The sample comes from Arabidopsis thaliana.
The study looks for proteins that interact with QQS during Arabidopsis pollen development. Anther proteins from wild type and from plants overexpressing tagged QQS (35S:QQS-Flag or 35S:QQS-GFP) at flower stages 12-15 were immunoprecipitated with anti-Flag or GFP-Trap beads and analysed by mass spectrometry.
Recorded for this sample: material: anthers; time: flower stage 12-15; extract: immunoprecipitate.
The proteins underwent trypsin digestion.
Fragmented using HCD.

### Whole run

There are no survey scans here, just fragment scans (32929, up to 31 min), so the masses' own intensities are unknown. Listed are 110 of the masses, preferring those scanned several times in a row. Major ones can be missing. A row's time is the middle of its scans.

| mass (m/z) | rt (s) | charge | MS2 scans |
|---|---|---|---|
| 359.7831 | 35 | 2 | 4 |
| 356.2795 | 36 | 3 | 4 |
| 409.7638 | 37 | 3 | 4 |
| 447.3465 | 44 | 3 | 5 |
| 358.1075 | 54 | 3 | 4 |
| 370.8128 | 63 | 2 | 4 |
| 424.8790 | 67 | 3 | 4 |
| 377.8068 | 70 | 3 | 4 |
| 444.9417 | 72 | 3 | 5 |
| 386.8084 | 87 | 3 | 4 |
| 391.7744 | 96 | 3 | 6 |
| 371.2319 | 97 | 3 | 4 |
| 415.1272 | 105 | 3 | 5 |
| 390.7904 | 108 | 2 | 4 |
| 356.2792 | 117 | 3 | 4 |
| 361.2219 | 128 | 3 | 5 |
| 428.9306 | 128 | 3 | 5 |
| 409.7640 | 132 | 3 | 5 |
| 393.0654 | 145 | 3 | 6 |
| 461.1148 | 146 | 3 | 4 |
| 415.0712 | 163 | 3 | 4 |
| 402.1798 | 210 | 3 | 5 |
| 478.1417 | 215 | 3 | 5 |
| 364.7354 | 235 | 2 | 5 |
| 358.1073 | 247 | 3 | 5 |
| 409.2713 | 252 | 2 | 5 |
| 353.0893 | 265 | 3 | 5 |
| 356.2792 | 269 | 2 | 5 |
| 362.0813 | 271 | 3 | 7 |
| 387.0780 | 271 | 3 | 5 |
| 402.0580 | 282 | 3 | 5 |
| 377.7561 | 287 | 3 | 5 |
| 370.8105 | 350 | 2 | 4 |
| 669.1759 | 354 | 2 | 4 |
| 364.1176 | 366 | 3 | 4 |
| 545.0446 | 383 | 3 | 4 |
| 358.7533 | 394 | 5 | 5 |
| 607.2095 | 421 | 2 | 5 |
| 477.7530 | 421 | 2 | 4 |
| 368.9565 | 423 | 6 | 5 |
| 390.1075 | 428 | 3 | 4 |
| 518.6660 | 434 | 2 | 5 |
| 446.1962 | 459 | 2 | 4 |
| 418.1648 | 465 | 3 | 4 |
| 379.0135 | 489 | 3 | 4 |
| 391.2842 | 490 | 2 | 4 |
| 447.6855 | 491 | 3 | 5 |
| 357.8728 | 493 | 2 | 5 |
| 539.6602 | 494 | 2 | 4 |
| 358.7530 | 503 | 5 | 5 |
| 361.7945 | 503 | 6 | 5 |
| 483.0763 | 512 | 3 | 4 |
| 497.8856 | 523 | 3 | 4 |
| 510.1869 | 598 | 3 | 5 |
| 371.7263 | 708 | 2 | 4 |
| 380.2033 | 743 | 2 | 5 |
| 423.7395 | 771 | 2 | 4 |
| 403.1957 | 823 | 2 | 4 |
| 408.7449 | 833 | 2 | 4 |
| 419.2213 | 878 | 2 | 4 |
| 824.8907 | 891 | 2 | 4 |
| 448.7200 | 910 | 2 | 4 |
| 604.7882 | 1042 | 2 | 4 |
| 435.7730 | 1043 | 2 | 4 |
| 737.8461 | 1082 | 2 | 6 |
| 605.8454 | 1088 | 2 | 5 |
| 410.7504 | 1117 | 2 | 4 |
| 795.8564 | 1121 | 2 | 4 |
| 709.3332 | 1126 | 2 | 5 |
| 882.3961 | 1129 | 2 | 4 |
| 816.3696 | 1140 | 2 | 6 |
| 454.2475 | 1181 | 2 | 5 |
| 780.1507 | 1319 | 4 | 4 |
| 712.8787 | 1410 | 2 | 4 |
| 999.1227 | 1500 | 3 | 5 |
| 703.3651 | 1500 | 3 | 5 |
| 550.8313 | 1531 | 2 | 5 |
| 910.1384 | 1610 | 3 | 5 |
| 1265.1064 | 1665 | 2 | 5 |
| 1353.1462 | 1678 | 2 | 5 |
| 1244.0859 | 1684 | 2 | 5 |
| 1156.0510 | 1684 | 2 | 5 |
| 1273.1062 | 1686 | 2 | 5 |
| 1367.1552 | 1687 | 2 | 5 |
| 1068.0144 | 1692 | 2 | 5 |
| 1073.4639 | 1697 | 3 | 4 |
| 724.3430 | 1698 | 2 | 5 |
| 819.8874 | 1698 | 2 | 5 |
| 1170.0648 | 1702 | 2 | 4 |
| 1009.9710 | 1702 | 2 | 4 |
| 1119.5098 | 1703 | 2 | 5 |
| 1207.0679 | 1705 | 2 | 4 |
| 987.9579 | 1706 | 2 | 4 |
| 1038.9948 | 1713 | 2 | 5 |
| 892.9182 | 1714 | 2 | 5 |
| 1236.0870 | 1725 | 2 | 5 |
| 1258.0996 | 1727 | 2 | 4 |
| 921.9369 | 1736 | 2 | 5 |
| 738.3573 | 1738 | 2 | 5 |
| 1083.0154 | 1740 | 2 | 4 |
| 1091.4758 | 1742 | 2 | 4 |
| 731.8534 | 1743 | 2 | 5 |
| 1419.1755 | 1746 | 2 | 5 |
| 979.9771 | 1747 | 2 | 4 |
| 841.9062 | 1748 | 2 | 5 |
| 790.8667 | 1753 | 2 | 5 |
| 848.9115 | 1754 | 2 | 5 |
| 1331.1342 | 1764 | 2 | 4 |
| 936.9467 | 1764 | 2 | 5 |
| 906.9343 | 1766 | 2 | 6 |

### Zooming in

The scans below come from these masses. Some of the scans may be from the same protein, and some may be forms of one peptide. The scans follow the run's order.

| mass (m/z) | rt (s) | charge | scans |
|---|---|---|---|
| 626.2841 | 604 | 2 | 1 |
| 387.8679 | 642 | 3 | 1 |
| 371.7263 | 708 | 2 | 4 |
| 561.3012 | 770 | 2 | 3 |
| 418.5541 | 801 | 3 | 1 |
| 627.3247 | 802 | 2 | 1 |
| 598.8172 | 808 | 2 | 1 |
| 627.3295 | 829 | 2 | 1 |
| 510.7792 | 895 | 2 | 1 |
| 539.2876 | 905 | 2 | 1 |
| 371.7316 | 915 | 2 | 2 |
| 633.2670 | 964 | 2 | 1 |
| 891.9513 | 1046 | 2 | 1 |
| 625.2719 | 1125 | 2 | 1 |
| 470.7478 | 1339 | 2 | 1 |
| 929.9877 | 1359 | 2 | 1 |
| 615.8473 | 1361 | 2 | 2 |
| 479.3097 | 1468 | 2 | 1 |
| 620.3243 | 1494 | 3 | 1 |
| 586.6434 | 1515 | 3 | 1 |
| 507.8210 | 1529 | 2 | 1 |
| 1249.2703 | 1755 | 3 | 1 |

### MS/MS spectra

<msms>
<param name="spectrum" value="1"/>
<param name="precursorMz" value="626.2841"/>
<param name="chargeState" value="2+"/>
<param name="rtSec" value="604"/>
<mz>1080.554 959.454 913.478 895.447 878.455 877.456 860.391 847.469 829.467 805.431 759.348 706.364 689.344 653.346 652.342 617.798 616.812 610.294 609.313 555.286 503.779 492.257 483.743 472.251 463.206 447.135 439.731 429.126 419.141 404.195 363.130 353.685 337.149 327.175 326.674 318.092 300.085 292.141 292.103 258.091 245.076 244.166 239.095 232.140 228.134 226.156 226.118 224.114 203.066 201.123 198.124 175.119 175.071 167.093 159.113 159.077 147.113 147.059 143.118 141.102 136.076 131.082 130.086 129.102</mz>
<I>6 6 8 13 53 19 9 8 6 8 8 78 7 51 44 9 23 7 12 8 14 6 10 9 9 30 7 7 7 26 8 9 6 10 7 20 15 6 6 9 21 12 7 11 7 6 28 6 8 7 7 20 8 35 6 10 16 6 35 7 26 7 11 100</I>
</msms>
Peak annotations:
m/z 147.113: y1 +K
m/z 244.166: y2 +P
m/z 472.251: y4 +NN
m/z 609.313: y5 +H
m/z 706.364: y6 +P
m/z 353.685: y6++
m/z 805.431: y7 +V
m/z 203.066: b2 +DS
m/z 318.092: b3 +D
m/z 447.135: b4 +E
m/z 129.102: y1-H2O
m/z 130.086: y1-NH3
m/z 226.156: y2-H2O
m/z 689.344: y6-NH3
m/z 300.085: b3-H2O
m/z 429.126: b4-H2O
m/z 175.071: a2
m/z 419.141: a4
m/z 463.206: int(PHNN)
Putative IDs: {"DSDEVPHNNPK": "99%"}
From: Anaerobic nitrite reductase AHB2 (AHB2, O24521)

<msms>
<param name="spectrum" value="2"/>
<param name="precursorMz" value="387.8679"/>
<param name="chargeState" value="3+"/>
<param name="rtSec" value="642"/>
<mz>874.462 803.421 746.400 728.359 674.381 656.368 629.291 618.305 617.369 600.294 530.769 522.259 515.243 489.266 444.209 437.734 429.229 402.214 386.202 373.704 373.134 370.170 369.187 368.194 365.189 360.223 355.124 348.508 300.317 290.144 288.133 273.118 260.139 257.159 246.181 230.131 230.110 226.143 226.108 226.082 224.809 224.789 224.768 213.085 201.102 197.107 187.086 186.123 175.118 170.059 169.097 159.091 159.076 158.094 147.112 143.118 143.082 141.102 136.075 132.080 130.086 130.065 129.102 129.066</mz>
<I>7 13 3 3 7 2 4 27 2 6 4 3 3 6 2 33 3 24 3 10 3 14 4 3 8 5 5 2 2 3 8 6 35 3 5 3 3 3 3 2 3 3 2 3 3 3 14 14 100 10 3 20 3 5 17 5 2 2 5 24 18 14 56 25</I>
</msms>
Peak annotations:
m/z 147.112: y1 +K
m/z 246.181: y2 +V
m/z 360.223: y3 +N
m/z 489.266: y4 +E
m/z 618.305: y5 +E
m/z 746.400: y6 +K
m/z 373.704: y6++
m/z 803.421: y7 +G
m/z 402.214: y7++
m/z 874.462: y8 +A
m/z 437.734: y8++
m/z 530.769: y9++ +W
m/z 288.133: b2 +TW
m/z 129.102: y1-H2O
m/z 130.086: y1-NH3
m/z 600.294: y5-H2O
m/z 365.189: y6-NH3++
m/z 522.259: y9-NH3++
m/z 260.139: a2
m/z 257.159: int(AGK)
m/z 355.124: int(EEN-H2O)
m/z 373.134: int(EEN)
m/z 386.202: int(AGKE)
m/z 444.209: int(GKEE)
m/z 159.091: W immonium
Putative IDs: {"TWAGKEENVK": "99%"}
From: Fructose-bisphosphate aldolase 8, cytosolic (FBA8, Q9LF98)

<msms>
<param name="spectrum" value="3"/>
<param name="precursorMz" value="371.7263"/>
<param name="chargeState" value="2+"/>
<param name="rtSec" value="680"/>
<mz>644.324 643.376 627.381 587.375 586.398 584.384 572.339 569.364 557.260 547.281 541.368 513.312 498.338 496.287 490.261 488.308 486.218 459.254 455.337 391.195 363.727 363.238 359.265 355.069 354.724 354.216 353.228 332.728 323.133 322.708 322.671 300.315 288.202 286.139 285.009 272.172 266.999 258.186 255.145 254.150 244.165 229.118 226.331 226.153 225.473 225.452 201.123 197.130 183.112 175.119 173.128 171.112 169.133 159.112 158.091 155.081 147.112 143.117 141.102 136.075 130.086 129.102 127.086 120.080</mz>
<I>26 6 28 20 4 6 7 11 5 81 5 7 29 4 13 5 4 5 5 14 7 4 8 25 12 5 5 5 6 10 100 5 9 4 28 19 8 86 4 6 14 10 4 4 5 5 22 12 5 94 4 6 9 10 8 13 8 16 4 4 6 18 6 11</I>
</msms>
Peak annotations:
m/z 147.112: y1 +K
m/z 244.165: y2 +P
m/z 459.254: y4 +SQ
m/z 572.339: y5 +I
m/z 643.376: y6 +A
m/z 171.112: b2 +VA
m/z 129.102: y1-H2O
m/z 130.086: y1-NH3
m/z 226.153: y2-H2O
m/z 143.117: a2
Putative IDs: {"VAISQPK": "90%"}
From: Zinc finger CCCH domain-containing protein 21 (At2g20280, Q9SK74)

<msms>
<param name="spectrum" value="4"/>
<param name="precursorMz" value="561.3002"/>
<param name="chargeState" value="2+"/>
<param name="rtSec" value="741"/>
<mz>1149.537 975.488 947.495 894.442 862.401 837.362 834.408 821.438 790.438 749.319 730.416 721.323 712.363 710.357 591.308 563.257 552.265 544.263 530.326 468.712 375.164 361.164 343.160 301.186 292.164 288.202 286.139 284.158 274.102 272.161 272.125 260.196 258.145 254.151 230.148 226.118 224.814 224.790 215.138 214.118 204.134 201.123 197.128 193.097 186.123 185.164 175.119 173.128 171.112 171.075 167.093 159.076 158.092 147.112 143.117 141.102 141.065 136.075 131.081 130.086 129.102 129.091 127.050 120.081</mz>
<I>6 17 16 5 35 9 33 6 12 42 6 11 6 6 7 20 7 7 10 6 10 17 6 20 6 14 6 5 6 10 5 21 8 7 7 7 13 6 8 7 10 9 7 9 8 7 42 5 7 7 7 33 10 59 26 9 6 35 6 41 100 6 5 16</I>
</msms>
Peak annotations: no ion series assigned
Putative IDs: no peptide assigned

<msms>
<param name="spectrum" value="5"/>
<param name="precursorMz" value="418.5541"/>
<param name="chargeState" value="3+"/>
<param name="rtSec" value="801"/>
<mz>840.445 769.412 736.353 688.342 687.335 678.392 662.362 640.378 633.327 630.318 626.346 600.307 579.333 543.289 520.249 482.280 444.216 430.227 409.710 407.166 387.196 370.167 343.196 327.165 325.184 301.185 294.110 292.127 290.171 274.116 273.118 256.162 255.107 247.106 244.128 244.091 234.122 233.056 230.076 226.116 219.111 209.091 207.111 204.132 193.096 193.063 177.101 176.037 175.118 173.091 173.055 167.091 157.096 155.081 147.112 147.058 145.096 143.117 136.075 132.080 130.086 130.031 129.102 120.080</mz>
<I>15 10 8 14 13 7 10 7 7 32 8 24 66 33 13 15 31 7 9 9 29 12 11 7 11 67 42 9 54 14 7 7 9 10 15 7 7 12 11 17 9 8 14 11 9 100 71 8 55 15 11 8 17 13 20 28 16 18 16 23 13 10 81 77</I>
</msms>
Peak annotations:
m/z 147.112: y1 +K
m/z 640.378: y5
m/z 769.412: y6 +E
m/z 840.445: y7 +A
m/z 129.102: y1-H2O
m/z 130.086: y1-NH3
m/z 143.117: a2
Putative IDs: {"LGDGAAESLH[+57.0215]VK": "35%", "something unlisted": "65%"}
From: Fructose-bisphosphate aldolase 8, cytosolic (FBA8, Q9LF98), if the peptide is right

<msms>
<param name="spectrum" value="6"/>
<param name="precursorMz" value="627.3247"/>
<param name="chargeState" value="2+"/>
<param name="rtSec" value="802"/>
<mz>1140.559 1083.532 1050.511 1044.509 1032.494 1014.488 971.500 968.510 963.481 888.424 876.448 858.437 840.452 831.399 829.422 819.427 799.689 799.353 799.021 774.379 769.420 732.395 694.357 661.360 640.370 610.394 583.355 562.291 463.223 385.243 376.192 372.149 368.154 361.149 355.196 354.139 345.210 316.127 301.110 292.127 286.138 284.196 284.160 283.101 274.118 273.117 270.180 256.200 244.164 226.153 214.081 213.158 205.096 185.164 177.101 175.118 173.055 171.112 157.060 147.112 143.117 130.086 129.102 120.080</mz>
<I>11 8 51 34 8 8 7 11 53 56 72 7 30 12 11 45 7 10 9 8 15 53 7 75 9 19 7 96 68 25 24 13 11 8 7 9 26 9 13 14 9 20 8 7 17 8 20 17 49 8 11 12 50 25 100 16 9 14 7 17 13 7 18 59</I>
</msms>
Peak annotations:
m/z 147.112: y1 +K
m/z 640.370: y5
m/z 769.420: y6 +E
m/z 840.452: y7 +A
m/z 968.510: y9 +GA
m/z 1083.532: y10 +D
m/z 1140.559: y11 +G
m/z 171.112: b2 +LG
m/z 286.138: b3 +D
m/z 129.102: y1-H2O
m/z 130.086: y1-NH3
m/z 143.117: a2
Putative IDs: {"LGDGAAESLH[+57.0215]VK": "20%", "LGDGAAE[+57.0215]SLHVK": "15%", "something unlisted": "65%"}
From: Fructose-bisphosphate aldolase 8, cytosolic (FBA8, Q9LF98), if the peptide is right

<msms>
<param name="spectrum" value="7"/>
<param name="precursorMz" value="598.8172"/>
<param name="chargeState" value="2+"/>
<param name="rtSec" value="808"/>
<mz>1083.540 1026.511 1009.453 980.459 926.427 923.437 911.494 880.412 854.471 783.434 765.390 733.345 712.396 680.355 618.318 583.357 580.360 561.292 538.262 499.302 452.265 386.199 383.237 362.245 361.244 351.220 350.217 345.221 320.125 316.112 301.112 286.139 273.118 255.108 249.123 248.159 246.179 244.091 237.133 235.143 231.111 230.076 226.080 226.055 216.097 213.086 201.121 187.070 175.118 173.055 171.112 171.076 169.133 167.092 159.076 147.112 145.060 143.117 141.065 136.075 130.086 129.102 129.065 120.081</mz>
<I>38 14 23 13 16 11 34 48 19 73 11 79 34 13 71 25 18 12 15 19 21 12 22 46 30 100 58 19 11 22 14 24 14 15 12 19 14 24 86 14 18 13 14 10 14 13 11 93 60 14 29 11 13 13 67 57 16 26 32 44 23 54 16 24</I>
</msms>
Peak annotations:
m/z 147.112: y1 +K
m/z 246.179: y2 +V
m/z 383.237: y3 +H
m/z 583.357: y5 +SL
m/z 712.396: y6 +E
m/z 783.434: y7 +A
m/z 854.471: y8 +A
m/z 911.494: y9 +G
m/z 1026.511: y10 +D
m/z 1083.540: y11 +G
m/z 171.112: b2 +LG
m/z 286.139: b3 +D
m/z 129.102: y1-H2O
m/z 130.086: y1-NH3
m/z 143.117: a2
m/z 230.076: int(GDG)
m/z 244.091: int(DGA)
m/z 301.112: int(GDGA)
m/z 350.217: int(LHV)
Putative IDs: {"LGDGAAESLHVK": "99%"}
From: Fructose-bisphosphate aldolase 8, cytosolic (FBA8, Q9LF98)

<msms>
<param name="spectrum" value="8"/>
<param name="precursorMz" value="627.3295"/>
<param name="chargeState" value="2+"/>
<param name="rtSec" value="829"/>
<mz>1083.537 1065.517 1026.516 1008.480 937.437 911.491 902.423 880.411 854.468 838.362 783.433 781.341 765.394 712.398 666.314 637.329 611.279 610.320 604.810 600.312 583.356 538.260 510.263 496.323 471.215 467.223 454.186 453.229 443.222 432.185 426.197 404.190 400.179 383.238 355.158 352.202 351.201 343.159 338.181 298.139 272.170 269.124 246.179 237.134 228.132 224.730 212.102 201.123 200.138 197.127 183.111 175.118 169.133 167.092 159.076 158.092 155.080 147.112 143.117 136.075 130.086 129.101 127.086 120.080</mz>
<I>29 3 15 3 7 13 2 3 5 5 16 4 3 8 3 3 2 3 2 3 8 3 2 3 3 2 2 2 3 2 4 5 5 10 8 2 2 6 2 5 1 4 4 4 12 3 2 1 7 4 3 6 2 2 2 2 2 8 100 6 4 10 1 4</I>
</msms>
Compared with scan 7, this peptide measures about 57.02 Da heavier. Shared peaks include scan 7's y3, y5, y6, y7, y8, y9, y10 and y11. Shifted by that mass: scan 7's b2 to 228.132, b3 to 343.159.
Peak annotations:
m/z 147.112: y1 +K
m/z 246.179: y2 +V
m/z 383.238: y3 +H
m/z 496.323: y4 +L
m/z 583.356: y5 +S
m/z 712.398: y6 +E
m/z 783.433: y7 +A
m/z 854.468: y8 +A
m/z 911.491: y9 +G
m/z 1026.516: y10 +D
m/z 1083.537: y11 +G
m/z 228.132: b2 +[+57.0215]-LG
m/z 343.159: b3 +D
m/z 400.179: b4 +G
m/z 471.215: b5 +A
m/z 1008.480: b10
m/z 129.101: y1-H2O
m/z 130.086: y1-NH3
m/z 1065.517: y11-H2O
m/z 143.117: a1
m/z 200.138: a2
m/z 443.222: a5
m/z 183.111: int(SL-H2O)
m/z 201.123: int(SL)
m/z 237.134: int(HV)
m/z 338.181: int(SLH)
m/z 467.223: int(ESLH)
Putative IDs: {"[+57.0215]-LGDGAAESLHVK": "85%", "something unlisted": "15%"}
From: Fructose-bisphosphate aldolase 8, cytosolic (FBA8, Q9LF98)

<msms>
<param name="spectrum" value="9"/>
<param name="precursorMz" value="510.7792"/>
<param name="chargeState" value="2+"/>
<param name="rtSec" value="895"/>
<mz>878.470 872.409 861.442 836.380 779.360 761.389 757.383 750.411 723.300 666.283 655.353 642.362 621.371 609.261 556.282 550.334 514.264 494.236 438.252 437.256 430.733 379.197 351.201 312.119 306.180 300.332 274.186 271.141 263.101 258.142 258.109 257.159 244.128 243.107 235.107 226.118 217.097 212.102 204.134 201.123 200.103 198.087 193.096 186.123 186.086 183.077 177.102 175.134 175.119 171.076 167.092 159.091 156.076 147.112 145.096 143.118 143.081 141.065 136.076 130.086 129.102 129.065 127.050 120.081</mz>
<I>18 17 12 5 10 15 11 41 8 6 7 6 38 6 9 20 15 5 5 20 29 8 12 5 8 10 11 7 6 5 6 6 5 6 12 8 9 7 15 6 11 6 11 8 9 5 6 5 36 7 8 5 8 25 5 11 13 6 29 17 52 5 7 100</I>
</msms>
Peak annotations:
m/z 175.119: y1 +R
m/z 274.186: y2 +V
m/z 550.334: y4 +LY
m/z 621.371: y5 +A
m/z 750.411: y6 +E
m/z 878.470: y7 +Q
m/z 143.081: b2 +AA
m/z 271.141: b3 +Q
m/z 257.159: y2-NH3
m/z 861.442: y7-NH3
m/z 430.733: y7-H2O++
m/z 136.076: Y immonium
Putative IDs: {"AAQEALYVR": "99%"}
From: Fructose-bisphosphate aldolase 8, cytosolic (FBA8, Q9LF98)

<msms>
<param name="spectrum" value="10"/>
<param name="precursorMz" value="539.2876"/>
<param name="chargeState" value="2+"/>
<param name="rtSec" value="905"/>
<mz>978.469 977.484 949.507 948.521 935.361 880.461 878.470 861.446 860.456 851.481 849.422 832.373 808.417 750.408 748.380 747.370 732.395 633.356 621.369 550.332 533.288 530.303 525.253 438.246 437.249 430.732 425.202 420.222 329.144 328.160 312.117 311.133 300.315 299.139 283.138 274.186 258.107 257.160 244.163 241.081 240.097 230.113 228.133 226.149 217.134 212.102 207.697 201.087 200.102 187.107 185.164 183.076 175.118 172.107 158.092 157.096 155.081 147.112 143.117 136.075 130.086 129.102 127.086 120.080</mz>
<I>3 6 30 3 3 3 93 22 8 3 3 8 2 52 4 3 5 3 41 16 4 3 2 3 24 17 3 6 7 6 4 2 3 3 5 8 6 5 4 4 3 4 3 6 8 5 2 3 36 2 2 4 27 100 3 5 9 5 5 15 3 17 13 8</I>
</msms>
Compared with scan 9, this peptide measures about 57.02 Da heavier. Recurring here: scan 9's y1, y2, y4, y5, y6 and y7. Moved by the same mass: scan 9's b2 to 200.102, b3 to 328.160.
Peak annotations:
m/z 175.118: y1 +R
m/z 274.186: y2 +V
m/z 437.249: y3 +Y
m/z 550.332: y4 +L
m/z 621.369: y5 +A
m/z 750.408: y6 +E
m/z 878.470: y7 +Q
m/z 949.507: y8 +A
m/z 200.102: b2 +[+57.0215]-AA
m/z 328.160: b3 +Q
m/z 158.092: y1-NH3
m/z 257.160: y2-NH3
m/z 420.222: y3-NH3
m/z 732.395: y6-H2O
m/z 860.456: y7-H2O
m/z 861.446: y7-NH3
m/z 430.732: y7-H2O++
m/z 311.133: b3-NH3
m/z 172.107: a2
m/z 183.076: int(EA-H2O)
m/z 201.087: int(EA)
m/z 230.113: int(QE-CO)
m/z 240.097: int(QE-H2O)
m/z 258.107: int(QE)
m/z 329.144: int(AQE)
m/z 136.075: Y immonium
Putative IDs: {"[+57.0215]-AAQEALYVR": "80%", "something unlisted": "20%"}
From: Fructose-bisphosphate aldolase 8, cytosolic (FBA8, Q9LF98), if the peptide is right

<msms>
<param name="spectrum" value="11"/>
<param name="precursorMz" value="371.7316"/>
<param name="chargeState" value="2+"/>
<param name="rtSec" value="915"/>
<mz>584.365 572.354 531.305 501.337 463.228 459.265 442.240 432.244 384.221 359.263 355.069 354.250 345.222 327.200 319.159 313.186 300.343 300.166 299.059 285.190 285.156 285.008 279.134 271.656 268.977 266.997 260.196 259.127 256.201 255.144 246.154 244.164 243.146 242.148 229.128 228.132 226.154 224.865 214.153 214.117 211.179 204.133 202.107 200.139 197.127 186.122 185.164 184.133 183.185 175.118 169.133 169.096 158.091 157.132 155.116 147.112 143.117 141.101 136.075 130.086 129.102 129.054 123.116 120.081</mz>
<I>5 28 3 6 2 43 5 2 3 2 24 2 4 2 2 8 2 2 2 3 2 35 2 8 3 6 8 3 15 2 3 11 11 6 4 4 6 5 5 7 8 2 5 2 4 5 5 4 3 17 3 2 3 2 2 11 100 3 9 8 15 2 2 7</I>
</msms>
Peak annotations:
m/z 175.118: y1 +R
m/z 246.154: y2 +A
m/z 345.222: y3 +V
m/z 459.265: y4 +N
m/z 572.354: y5 +L
m/z 158.091: y1-NH3
m/z 229.128: y2-NH3
m/z 442.240: y4-NH3
m/z 143.117: a2
m/z 256.201: a3
m/z 186.122: int(NV-CO)
m/z 200.139: int(LN-CO)
m/z 214.117: int(NV)
m/z 228.132: int(LN)
m/z 285.156: int(GLN)
m/z 327.200: int(LNV)
m/z 384.221: int(GLNV)
Putative IDs: {"LGLNVAR": "95%"}
From: Arogenate dehydratase 3, chloroplastic (ADT3, Q9ZUY3) (or a close relative)

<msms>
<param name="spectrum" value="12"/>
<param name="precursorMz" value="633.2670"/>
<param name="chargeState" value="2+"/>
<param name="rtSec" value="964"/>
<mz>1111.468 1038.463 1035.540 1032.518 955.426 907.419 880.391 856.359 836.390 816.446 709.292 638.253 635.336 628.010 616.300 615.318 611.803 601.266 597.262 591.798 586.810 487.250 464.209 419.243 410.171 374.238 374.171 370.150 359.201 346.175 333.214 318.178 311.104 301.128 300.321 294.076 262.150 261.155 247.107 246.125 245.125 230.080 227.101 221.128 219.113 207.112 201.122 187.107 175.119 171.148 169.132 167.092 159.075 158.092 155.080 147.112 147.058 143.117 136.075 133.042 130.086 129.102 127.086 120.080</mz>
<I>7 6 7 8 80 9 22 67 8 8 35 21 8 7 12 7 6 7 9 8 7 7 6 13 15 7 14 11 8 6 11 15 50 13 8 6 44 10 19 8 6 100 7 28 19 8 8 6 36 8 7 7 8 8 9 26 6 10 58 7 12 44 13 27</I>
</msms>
Peak annotations:
m/z 175.119: y1 +R
m/z 262.150: y2 +S
m/z 464.209: y4 +SD
m/z 638.253: y5 +C[+71.0371]
m/z 709.292: y6 +A
m/z 856.359: y7 +F
m/z 955.426: y8 +V
m/z 311.104: b2 +YM[+15.9949]
m/z 410.171: b3 +V
m/z 158.092: y1-NH3
m/z 245.125: y2-NH3
m/z 1038.463: y9-CH4SO
m/z 247.107: b2-CH4SO
m/z 346.175: b3-CH4SO
m/z 601.266: parent-CH4SO++
m/z 219.113: int(FA)
m/z 318.178: int(VFA)
m/z 120.080: F immonium
m/z 136.075: Y immonium
Putative IDs: {"YM[+15.9949]VFAC[+71.0371]SDSR": "90%"}
From: Beta carbonic anhydrase 2, chloroplastic (BCA2, P42737) (or a close relative)

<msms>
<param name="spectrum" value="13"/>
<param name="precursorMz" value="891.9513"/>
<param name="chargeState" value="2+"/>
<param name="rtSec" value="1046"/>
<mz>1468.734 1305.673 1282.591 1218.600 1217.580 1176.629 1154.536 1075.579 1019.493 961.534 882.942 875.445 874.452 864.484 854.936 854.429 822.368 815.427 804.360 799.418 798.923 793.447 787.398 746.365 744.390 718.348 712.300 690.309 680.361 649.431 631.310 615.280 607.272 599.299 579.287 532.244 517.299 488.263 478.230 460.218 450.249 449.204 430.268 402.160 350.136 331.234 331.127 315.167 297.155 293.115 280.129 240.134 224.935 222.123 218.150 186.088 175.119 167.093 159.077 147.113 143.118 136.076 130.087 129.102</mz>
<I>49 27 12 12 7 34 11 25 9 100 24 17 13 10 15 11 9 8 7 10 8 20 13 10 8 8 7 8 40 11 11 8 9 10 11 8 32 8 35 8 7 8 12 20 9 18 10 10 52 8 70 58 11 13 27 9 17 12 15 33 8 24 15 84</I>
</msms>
Peak annotations:
m/z 147.113: y1 +K
m/z 218.150: y2 +A
m/z 331.234: y3 +L
m/z 517.299: y5 +GE
m/z 680.361: y6 +Y
m/z 793.447: y7 +L
m/z 864.484: y8 +A
m/z 961.534: y9 +P
m/z 1075.579: y10 +N
m/z 1176.629: y11 +T
m/z 1305.673: y12 +E
m/z 1468.734: y13 +Y
m/z 798.923: y14++ +K
m/z 315.167: b2 +[+57.0215]-EK
m/z 478.230: b3 +Y
m/z 607.272: b4 +E
m/z 822.368: b6 +TN
m/z 460.218: b7++ +P
m/z 129.102: y1-H2O
m/z 130.087: y1-NH3
m/z 297.155: b2-H2O
m/z 690.309: b5-H2O
m/z 804.360: b6-H2O
m/z 159.077: a1
m/z 882.942: parent-H2O++
m/z 293.115: int(YE)
m/z 350.136: int(YGE)
m/z 631.310: int(PALYGE)
m/z 136.076: Y immonium
m/z 799.418: y14++ iso1
Putative IDs: {"[+57.0215]-EKYETNPALYGELAK": "80%", "E[+57.0215]KYETNPALYGELAK": "10%"}
From: Beta carbonic anhydrase 2, chloroplastic (BCA2, P42737) (or a close relative)

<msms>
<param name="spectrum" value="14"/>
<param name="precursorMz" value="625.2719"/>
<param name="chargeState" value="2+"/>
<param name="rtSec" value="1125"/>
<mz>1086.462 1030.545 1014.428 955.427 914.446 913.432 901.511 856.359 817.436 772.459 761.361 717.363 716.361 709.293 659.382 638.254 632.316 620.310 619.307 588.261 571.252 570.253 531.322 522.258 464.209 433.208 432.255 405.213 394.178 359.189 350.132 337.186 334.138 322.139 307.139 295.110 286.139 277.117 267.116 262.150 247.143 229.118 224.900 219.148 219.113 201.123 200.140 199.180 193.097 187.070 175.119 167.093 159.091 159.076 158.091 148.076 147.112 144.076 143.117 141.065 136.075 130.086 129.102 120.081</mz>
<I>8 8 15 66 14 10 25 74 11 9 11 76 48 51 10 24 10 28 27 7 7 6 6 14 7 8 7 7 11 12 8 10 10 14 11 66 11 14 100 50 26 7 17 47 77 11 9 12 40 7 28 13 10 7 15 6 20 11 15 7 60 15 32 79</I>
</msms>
Compared with scan 12, this peptide measures about 15.99 Da lighter. Shared peaks include that scan's y1, y2, y4, y5, y6, y7 and y8. Moved by the same mass: scan 12's b2 to 295.110, b3 to 394.178.
Peak annotations:
m/z 175.119: y1 +R
m/z 262.150: y2 +S
m/z 464.209: y4 +SD
m/z 638.254: y5 +C[+71.0371]
m/z 709.293: y6 +A
m/z 856.359: y7 +F
m/z 955.427: y8 +V
m/z 1086.462: y9 +M
m/z 295.110: b2 +YM
m/z 394.178: b3 +V
m/z 158.091: y1-NH3
m/z 267.116: a2
m/z 219.113: int(FA)
m/z 219.148: int(VF-CO)
m/z 247.143: int(VF)
m/z 120.081: F immonium
m/z 136.075: Y immonium
Putative IDs: {"YMVFAC[+71.0371]SDSR": "90%"}
From: Beta carbonic anhydrase 2, chloroplastic (BCA2, P42737) (or a close relative)

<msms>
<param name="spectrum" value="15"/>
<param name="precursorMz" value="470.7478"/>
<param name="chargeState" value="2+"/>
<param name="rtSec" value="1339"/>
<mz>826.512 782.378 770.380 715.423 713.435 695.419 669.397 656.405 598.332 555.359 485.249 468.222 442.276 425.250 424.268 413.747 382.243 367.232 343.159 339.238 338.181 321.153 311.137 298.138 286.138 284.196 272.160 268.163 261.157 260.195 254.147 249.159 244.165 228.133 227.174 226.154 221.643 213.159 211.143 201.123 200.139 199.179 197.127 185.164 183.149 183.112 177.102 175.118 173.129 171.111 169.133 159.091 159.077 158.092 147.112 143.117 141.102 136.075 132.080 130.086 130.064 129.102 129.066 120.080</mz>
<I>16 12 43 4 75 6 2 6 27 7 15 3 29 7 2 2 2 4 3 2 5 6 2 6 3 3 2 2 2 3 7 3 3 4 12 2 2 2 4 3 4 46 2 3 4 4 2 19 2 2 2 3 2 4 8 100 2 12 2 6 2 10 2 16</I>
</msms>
Peak annotations:
m/z 175.118: y1 +R
m/z 338.181: y2 +Y
m/z 485.249: y3 +F
m/z 598.332: y4 +L
m/z 770.380: y6 +GD
m/z 171.111: b1 +[+57.0215]-L
m/z 228.133: b2 +G
m/z 343.159: b3 +D
m/z 158.092: y1-NH3
m/z 321.153: y2-NH3
m/z 468.222: y3-NH3
m/z 143.117: a1
m/z 200.139: a2
m/z 261.157: int(LF)
m/z 286.138: int(GDL)
m/z 311.137: int(FY)
m/z 120.080: F immonium
m/z 136.075: Y immonium
Putative IDs: {"[+57.0215]-LGDLFYR": "85%", "something unlisted": "15%"}
From: V-type proton ATPase catalytic subunit A (VHA-A, O23654)

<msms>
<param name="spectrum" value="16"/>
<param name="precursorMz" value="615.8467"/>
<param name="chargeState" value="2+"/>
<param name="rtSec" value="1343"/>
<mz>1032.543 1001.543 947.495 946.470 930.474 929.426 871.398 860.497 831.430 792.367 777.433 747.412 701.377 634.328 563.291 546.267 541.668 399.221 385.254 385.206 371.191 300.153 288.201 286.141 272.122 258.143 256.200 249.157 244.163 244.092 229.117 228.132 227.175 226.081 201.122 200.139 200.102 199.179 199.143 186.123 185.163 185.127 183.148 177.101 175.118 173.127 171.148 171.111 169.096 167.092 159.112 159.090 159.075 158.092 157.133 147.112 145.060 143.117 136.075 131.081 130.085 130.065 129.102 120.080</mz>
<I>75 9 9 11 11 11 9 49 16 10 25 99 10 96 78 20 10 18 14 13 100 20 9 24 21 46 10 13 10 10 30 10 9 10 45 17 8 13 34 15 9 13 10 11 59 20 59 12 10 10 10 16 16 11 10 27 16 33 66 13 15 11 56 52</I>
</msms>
Peak annotations:
m/z 175.118: y1 +R
m/z 563.291: y4 +PYQ
m/z 634.328: y5 +A
m/z 747.412: y6 +L
m/z 860.497: y7 +L
m/z 1032.543: y8 +D[+57.0215]
m/z 199.143: b2 +VV
m/z 371.191: b3 +D[+57.0215]
m/z 158.092: y1-NH3
m/z 546.267: y4-NH3
m/z 171.148: a2
m/z 157.133: int(LA-CO)
m/z 169.096: int(AP)
m/z 185.127: int(LA)
m/z 199.179: int(LL-CO)
m/z 227.175: int(LL)
m/z 258.143: int(D[+57.0215]L-CO)
m/z 272.122: int(VD[+57.0215])
m/z 286.141: int(D[+57.0215]L)
m/z 385.206: int(VD[+57.0215]L)
m/z 399.221: int(D[+57.0215]LL)
m/z 136.075: Y immonium
Putative IDs: {"VVD[+57.0215]LLAPYQR": "90%"}
From: ATP synthase subunit beta-1, mitochondrial (At5g08670, P83483) (or a close relative)

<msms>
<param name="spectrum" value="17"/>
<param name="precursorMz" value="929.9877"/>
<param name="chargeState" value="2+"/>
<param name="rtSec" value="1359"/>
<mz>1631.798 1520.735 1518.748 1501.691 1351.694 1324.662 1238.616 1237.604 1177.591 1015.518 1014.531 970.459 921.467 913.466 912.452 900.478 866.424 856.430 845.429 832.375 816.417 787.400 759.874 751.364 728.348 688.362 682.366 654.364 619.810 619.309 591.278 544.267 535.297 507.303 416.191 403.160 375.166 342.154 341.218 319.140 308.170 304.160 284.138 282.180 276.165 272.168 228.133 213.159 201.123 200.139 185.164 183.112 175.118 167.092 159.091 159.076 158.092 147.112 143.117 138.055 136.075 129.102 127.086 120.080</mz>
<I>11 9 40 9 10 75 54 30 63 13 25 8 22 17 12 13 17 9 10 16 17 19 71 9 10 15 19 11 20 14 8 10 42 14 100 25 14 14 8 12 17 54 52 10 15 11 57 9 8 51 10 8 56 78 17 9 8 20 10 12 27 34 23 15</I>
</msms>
Peak annotations:
m/z 175.118: y1 +R
m/z 304.160: y2 +E
m/z 787.400: y7
m/z 1014.531: y9 +NL
m/z 1177.591: y10 +Y
m/z 1324.662: y11 +F
m/z 1518.748: y12 +H[+57.0215]
m/z 759.874: y12++
m/z 816.417: y13++ +I
m/z 228.133: b2 +NI
m/z 341.218: b3 +I
m/z 535.297: b4 +H[+57.0215]
m/z 682.366: b5 +F
m/z 845.429: b6 +Y
m/z 158.092: y1-NH3
m/z 751.364: y12-NH3++
m/z 200.139: a2
m/z 507.303: a4
m/z 921.467: parent-NH3++
m/z 308.170: int(IH[+57.0215])
m/z 342.154: int(H[+57.0215]F)
m/z 120.080: F immonium
m/z 136.075: Y immonium
Putative IDs: {"NIIH[+57.0215]FYNLANQAVER": "90%"}
From: V-type proton ATPase catalytic subunit A (VHA-A, O23654)

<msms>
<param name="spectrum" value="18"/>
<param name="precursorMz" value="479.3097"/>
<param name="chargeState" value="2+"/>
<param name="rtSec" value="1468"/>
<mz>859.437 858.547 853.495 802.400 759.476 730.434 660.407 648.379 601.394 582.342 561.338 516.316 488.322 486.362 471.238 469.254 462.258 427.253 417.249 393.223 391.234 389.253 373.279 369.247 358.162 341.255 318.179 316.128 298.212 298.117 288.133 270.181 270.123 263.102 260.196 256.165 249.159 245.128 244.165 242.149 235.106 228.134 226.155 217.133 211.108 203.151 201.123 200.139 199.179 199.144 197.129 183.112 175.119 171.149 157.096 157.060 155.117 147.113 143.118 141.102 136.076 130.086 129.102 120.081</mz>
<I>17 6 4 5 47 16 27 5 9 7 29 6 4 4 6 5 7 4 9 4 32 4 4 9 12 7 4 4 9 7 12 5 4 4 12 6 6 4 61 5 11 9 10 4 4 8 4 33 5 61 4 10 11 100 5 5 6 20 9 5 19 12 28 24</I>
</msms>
Peak annotations:
m/z 147.113: y1 +K
m/z 244.165: y2 +P
m/z 391.234: y3 +F
m/z 561.338: y5 +GI
m/z 660.407: y6 +V
m/z 759.476: y7 +V
m/z 858.547: y8 +V
m/z 199.144: b2 +VV
m/z 298.212: b3 +V
m/z 129.102: y1-H2O
m/z 130.086: y1-NH3
m/z 226.155: y2-H2O
m/z 171.149: a2
m/z 157.096: int(VG)
m/z 217.133: int(FP-CO)
m/z 245.128: int(FP)
m/z 256.165: int(VVG)
m/z 270.181: int(VGI)
m/z 318.179: int(GIF)
m/z 369.247: int(VVGI)
m/z 417.249: int(VGIF)
m/z 120.081: F immonium
Putative IDs: {"VVVVGIFPK": "99%"}
From: Protein disulfide isomerase-like 1-1 (PDIL1-1, Q9XI01)

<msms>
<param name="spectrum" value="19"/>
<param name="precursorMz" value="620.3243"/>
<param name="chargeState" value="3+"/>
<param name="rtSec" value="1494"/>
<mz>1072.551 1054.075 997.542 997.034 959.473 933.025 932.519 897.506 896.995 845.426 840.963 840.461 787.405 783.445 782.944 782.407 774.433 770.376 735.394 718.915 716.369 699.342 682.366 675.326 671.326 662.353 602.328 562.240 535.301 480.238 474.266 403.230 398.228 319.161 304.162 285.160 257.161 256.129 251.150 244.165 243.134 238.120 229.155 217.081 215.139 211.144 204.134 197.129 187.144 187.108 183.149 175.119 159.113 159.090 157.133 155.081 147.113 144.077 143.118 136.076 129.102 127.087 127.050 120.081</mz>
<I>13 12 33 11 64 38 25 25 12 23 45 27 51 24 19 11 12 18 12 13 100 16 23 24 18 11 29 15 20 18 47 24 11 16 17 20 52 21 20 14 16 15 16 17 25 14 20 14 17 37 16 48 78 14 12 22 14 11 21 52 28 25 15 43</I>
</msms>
Peak annotations:
m/z 175.119: y1 +R
m/z 304.162: y2 +E
m/z 403.230: y3 +V
m/z 474.266: y4 +A
m/z 602.328: y5 +Q
m/z 716.369: y6 +N
m/z 787.405: y7 +A
m/z 535.301: b4
m/z 682.366: b5 +F
m/z 845.426: b6 +Y
m/z 959.473: b7 +N
m/z 480.238: b7++
m/z 1072.551: b8 +L
m/z 699.342: y6-NH3
m/z 770.376: y7-NH3
m/z 144.077: a1
m/z 257.161: a2
m/z 251.150: int(IH)
m/z 562.240: int(HFYN)
m/z 120.081: F immonium
m/z 136.076: Y immonium
Putative IDs: {"[+57.0215]-NIIHFYNLANQAVER": "35%", "NIIH[+57.0215]FYNLANQAVER": "25%", "something unlisted": "40%"}
From: V-type proton ATPase catalytic subunit A (VHA-A, O23654), if the peptide is right

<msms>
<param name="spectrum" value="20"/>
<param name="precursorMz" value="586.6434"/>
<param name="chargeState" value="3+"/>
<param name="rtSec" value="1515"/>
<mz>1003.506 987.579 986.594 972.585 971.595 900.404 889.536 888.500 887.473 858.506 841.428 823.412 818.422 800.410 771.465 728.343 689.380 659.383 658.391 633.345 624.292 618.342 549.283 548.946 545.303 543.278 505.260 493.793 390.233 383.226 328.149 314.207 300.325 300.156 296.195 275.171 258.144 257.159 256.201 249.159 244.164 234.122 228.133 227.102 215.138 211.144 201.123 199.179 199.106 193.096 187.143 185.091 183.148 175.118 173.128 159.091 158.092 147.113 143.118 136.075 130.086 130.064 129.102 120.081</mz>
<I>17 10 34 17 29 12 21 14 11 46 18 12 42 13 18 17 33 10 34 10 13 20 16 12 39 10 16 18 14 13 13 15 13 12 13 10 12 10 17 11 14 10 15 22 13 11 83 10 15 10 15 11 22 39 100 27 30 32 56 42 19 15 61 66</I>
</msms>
Peak annotations:
m/z 147.113: y1 +K
m/z 390.233: y3 +KD
m/z 505.260: y4 +D
m/z 618.342: y5 +L
m/z 689.380: y6 +A
m/z 818.422: y7 +E
m/z 548.946: y15+++
m/z 211.144: b2 +LP
m/z 841.428: b8
m/z 129.102: y1-H2O
m/z 130.086: y1-NH3
m/z 800.410: y7-H2O
m/z 823.412: b8-H2O
m/z 183.148: a2
m/z 549.283: y15+++ iso1
Putative IDs: {"LPETLSEAVEALDKDK": "99%"}
From: hypothetical protein (AT9943_LOCUS13494, A0A7G2EWY9)

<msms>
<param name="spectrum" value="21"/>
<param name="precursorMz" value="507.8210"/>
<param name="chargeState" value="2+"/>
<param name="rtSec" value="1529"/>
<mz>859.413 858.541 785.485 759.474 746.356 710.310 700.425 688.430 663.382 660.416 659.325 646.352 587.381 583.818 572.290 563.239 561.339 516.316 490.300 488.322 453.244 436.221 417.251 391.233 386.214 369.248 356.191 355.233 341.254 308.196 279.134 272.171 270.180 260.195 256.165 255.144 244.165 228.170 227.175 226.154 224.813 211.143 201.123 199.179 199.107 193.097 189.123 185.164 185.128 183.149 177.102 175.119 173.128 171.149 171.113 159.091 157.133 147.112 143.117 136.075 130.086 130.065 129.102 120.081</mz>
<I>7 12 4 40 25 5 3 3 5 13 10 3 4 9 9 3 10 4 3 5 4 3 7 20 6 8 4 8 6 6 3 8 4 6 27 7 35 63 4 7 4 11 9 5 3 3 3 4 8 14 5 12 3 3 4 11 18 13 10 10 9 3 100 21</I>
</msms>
Compared with scan 18, the neutral mass is about 57.02 Da heavier. Shared peaks include that scan's y1, y2, y3, y5, y7 and y8. Shifted by that mass: that scan's b2 to 256.165, b3 to 355.233.
Peak annotations:
m/z 147.112: y1 +K
m/z 244.165: y2 +P
m/z 391.233: y3 +F
m/z 561.339: y5 +GI
m/z 759.474: y7 +VV
m/z 858.541: y8 +V
m/z 256.165: b2 +[+57.0215]-VV
m/z 355.233: b3 +V
m/z 130.086: y1-NH3
m/z 226.154: y2-H2O
m/z 129.102: a1
m/z 228.170: a2
m/z 143.117: int(GI-CO)
m/z 171.113: int(GI)
m/z 270.180: int(VGI)
m/z 369.248: int(VVGI)
m/z 417.251: int(VGIF)
m/z 120.081: F immonium
Putative IDs: {"[+57.0215]-VVVVGIFPK": "85%", "something unlisted": "15%"}
From: Protein disulfide isomerase-like 1-1 (PDIL1-1, Q9XI01)

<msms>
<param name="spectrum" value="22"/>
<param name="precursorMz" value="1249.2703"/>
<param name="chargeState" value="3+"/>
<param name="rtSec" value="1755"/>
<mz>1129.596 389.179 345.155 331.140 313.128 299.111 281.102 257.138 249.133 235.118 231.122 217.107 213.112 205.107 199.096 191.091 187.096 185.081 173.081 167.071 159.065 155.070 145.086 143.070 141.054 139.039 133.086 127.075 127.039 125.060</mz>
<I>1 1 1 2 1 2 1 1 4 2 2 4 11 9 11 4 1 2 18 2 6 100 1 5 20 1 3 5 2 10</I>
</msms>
Peak annotations: no ion series assigned
Putative IDs: unknown

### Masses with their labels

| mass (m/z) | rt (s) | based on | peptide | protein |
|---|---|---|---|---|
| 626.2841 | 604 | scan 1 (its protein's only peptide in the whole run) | DSDEVPHNNPK | AHB2 (rests on one peptide) |
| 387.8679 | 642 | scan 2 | TWAGKEENVK | FBA8 |
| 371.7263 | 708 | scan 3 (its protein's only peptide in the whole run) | VAISQPK | At2g20280 (rests on one peptide) |
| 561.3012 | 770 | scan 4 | not assigned | - |
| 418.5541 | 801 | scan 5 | LGDGAAESLH[+57.0215]VK (only a guess) | FBA8, if the peptide is right |
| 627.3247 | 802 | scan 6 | LGDGAAESLH[+57.0215]VK (only a guess) | FBA8, if the peptide is right |
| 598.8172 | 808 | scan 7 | LGDGAAESLHVK | FBA8 |
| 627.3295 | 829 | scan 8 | [+57.0215]-LGDGAAESLHVK | FBA8 |
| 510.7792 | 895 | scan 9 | AAQEALYVR | FBA8 |
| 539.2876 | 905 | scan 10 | [+57.0215]-AAQEALYVR (uncertain) | FBA8, if the peptide is right |
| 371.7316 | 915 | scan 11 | LGLNVAR | ADT3 (or a close relative) |
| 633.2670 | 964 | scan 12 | YM[+15.9949]VFAC[+71.0371]SDSR | BCA2 (or a close relative) |
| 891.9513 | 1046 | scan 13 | [+57.0215]-EKYETNPALYGELAK (site uncertain) | BCA2 (or a close relative) |
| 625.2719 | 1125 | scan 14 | YMVFAC[+71.0371]SDSR | BCA2 (or a close relative) |
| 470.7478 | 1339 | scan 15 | [+57.0215]-LGDLFYR | VHA-A |
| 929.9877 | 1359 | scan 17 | NIIH[+57.0215]FYNLANQAVER | VHA-A |
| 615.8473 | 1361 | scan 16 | VVD[+57.0215]LLAPYQR | At5g08670 (or a close relative) |
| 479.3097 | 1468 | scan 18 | VVVVGIFPK | PDIL1-1 |
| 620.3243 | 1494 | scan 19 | [+57.0215]-NIIHFYNLANQAVER (only a guess) | VHA-A, if the peptide is right |
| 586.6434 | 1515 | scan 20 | LPETLSEAVEALDKDK | hypothetical protein (A0A7G2EWY9) |
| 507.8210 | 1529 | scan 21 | [+57.0215]-VVVVGIFPK | PDIL1-1 |
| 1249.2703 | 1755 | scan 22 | not assigned | - |

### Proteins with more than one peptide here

- Scans 2, 7, 8 and 9: 3 peptides of Fructose-bisphosphate aldolase 8, cytosolic (FBA8, Q9LF98). These scans cover residues 307-325 and 343-354 of its 358 residues. Scans 5, 6 and 10 may belong here too.
- Scans 12, 13 and 14: 2 peptides of Beta carbonic anhydrase 2, chloroplastic (BCA2, P42737). These scans cover residues 137-151 and 157-166 of its 331 residues. Each could also come from a close relative.
- Scans 15 and 17: 2 peptides of V-type proton ATPase catalytic subunit A (VHA-A, O23654). These scans cover residues 546-560 and 578-584 of its 623 residues. Scan 19 may belong here too.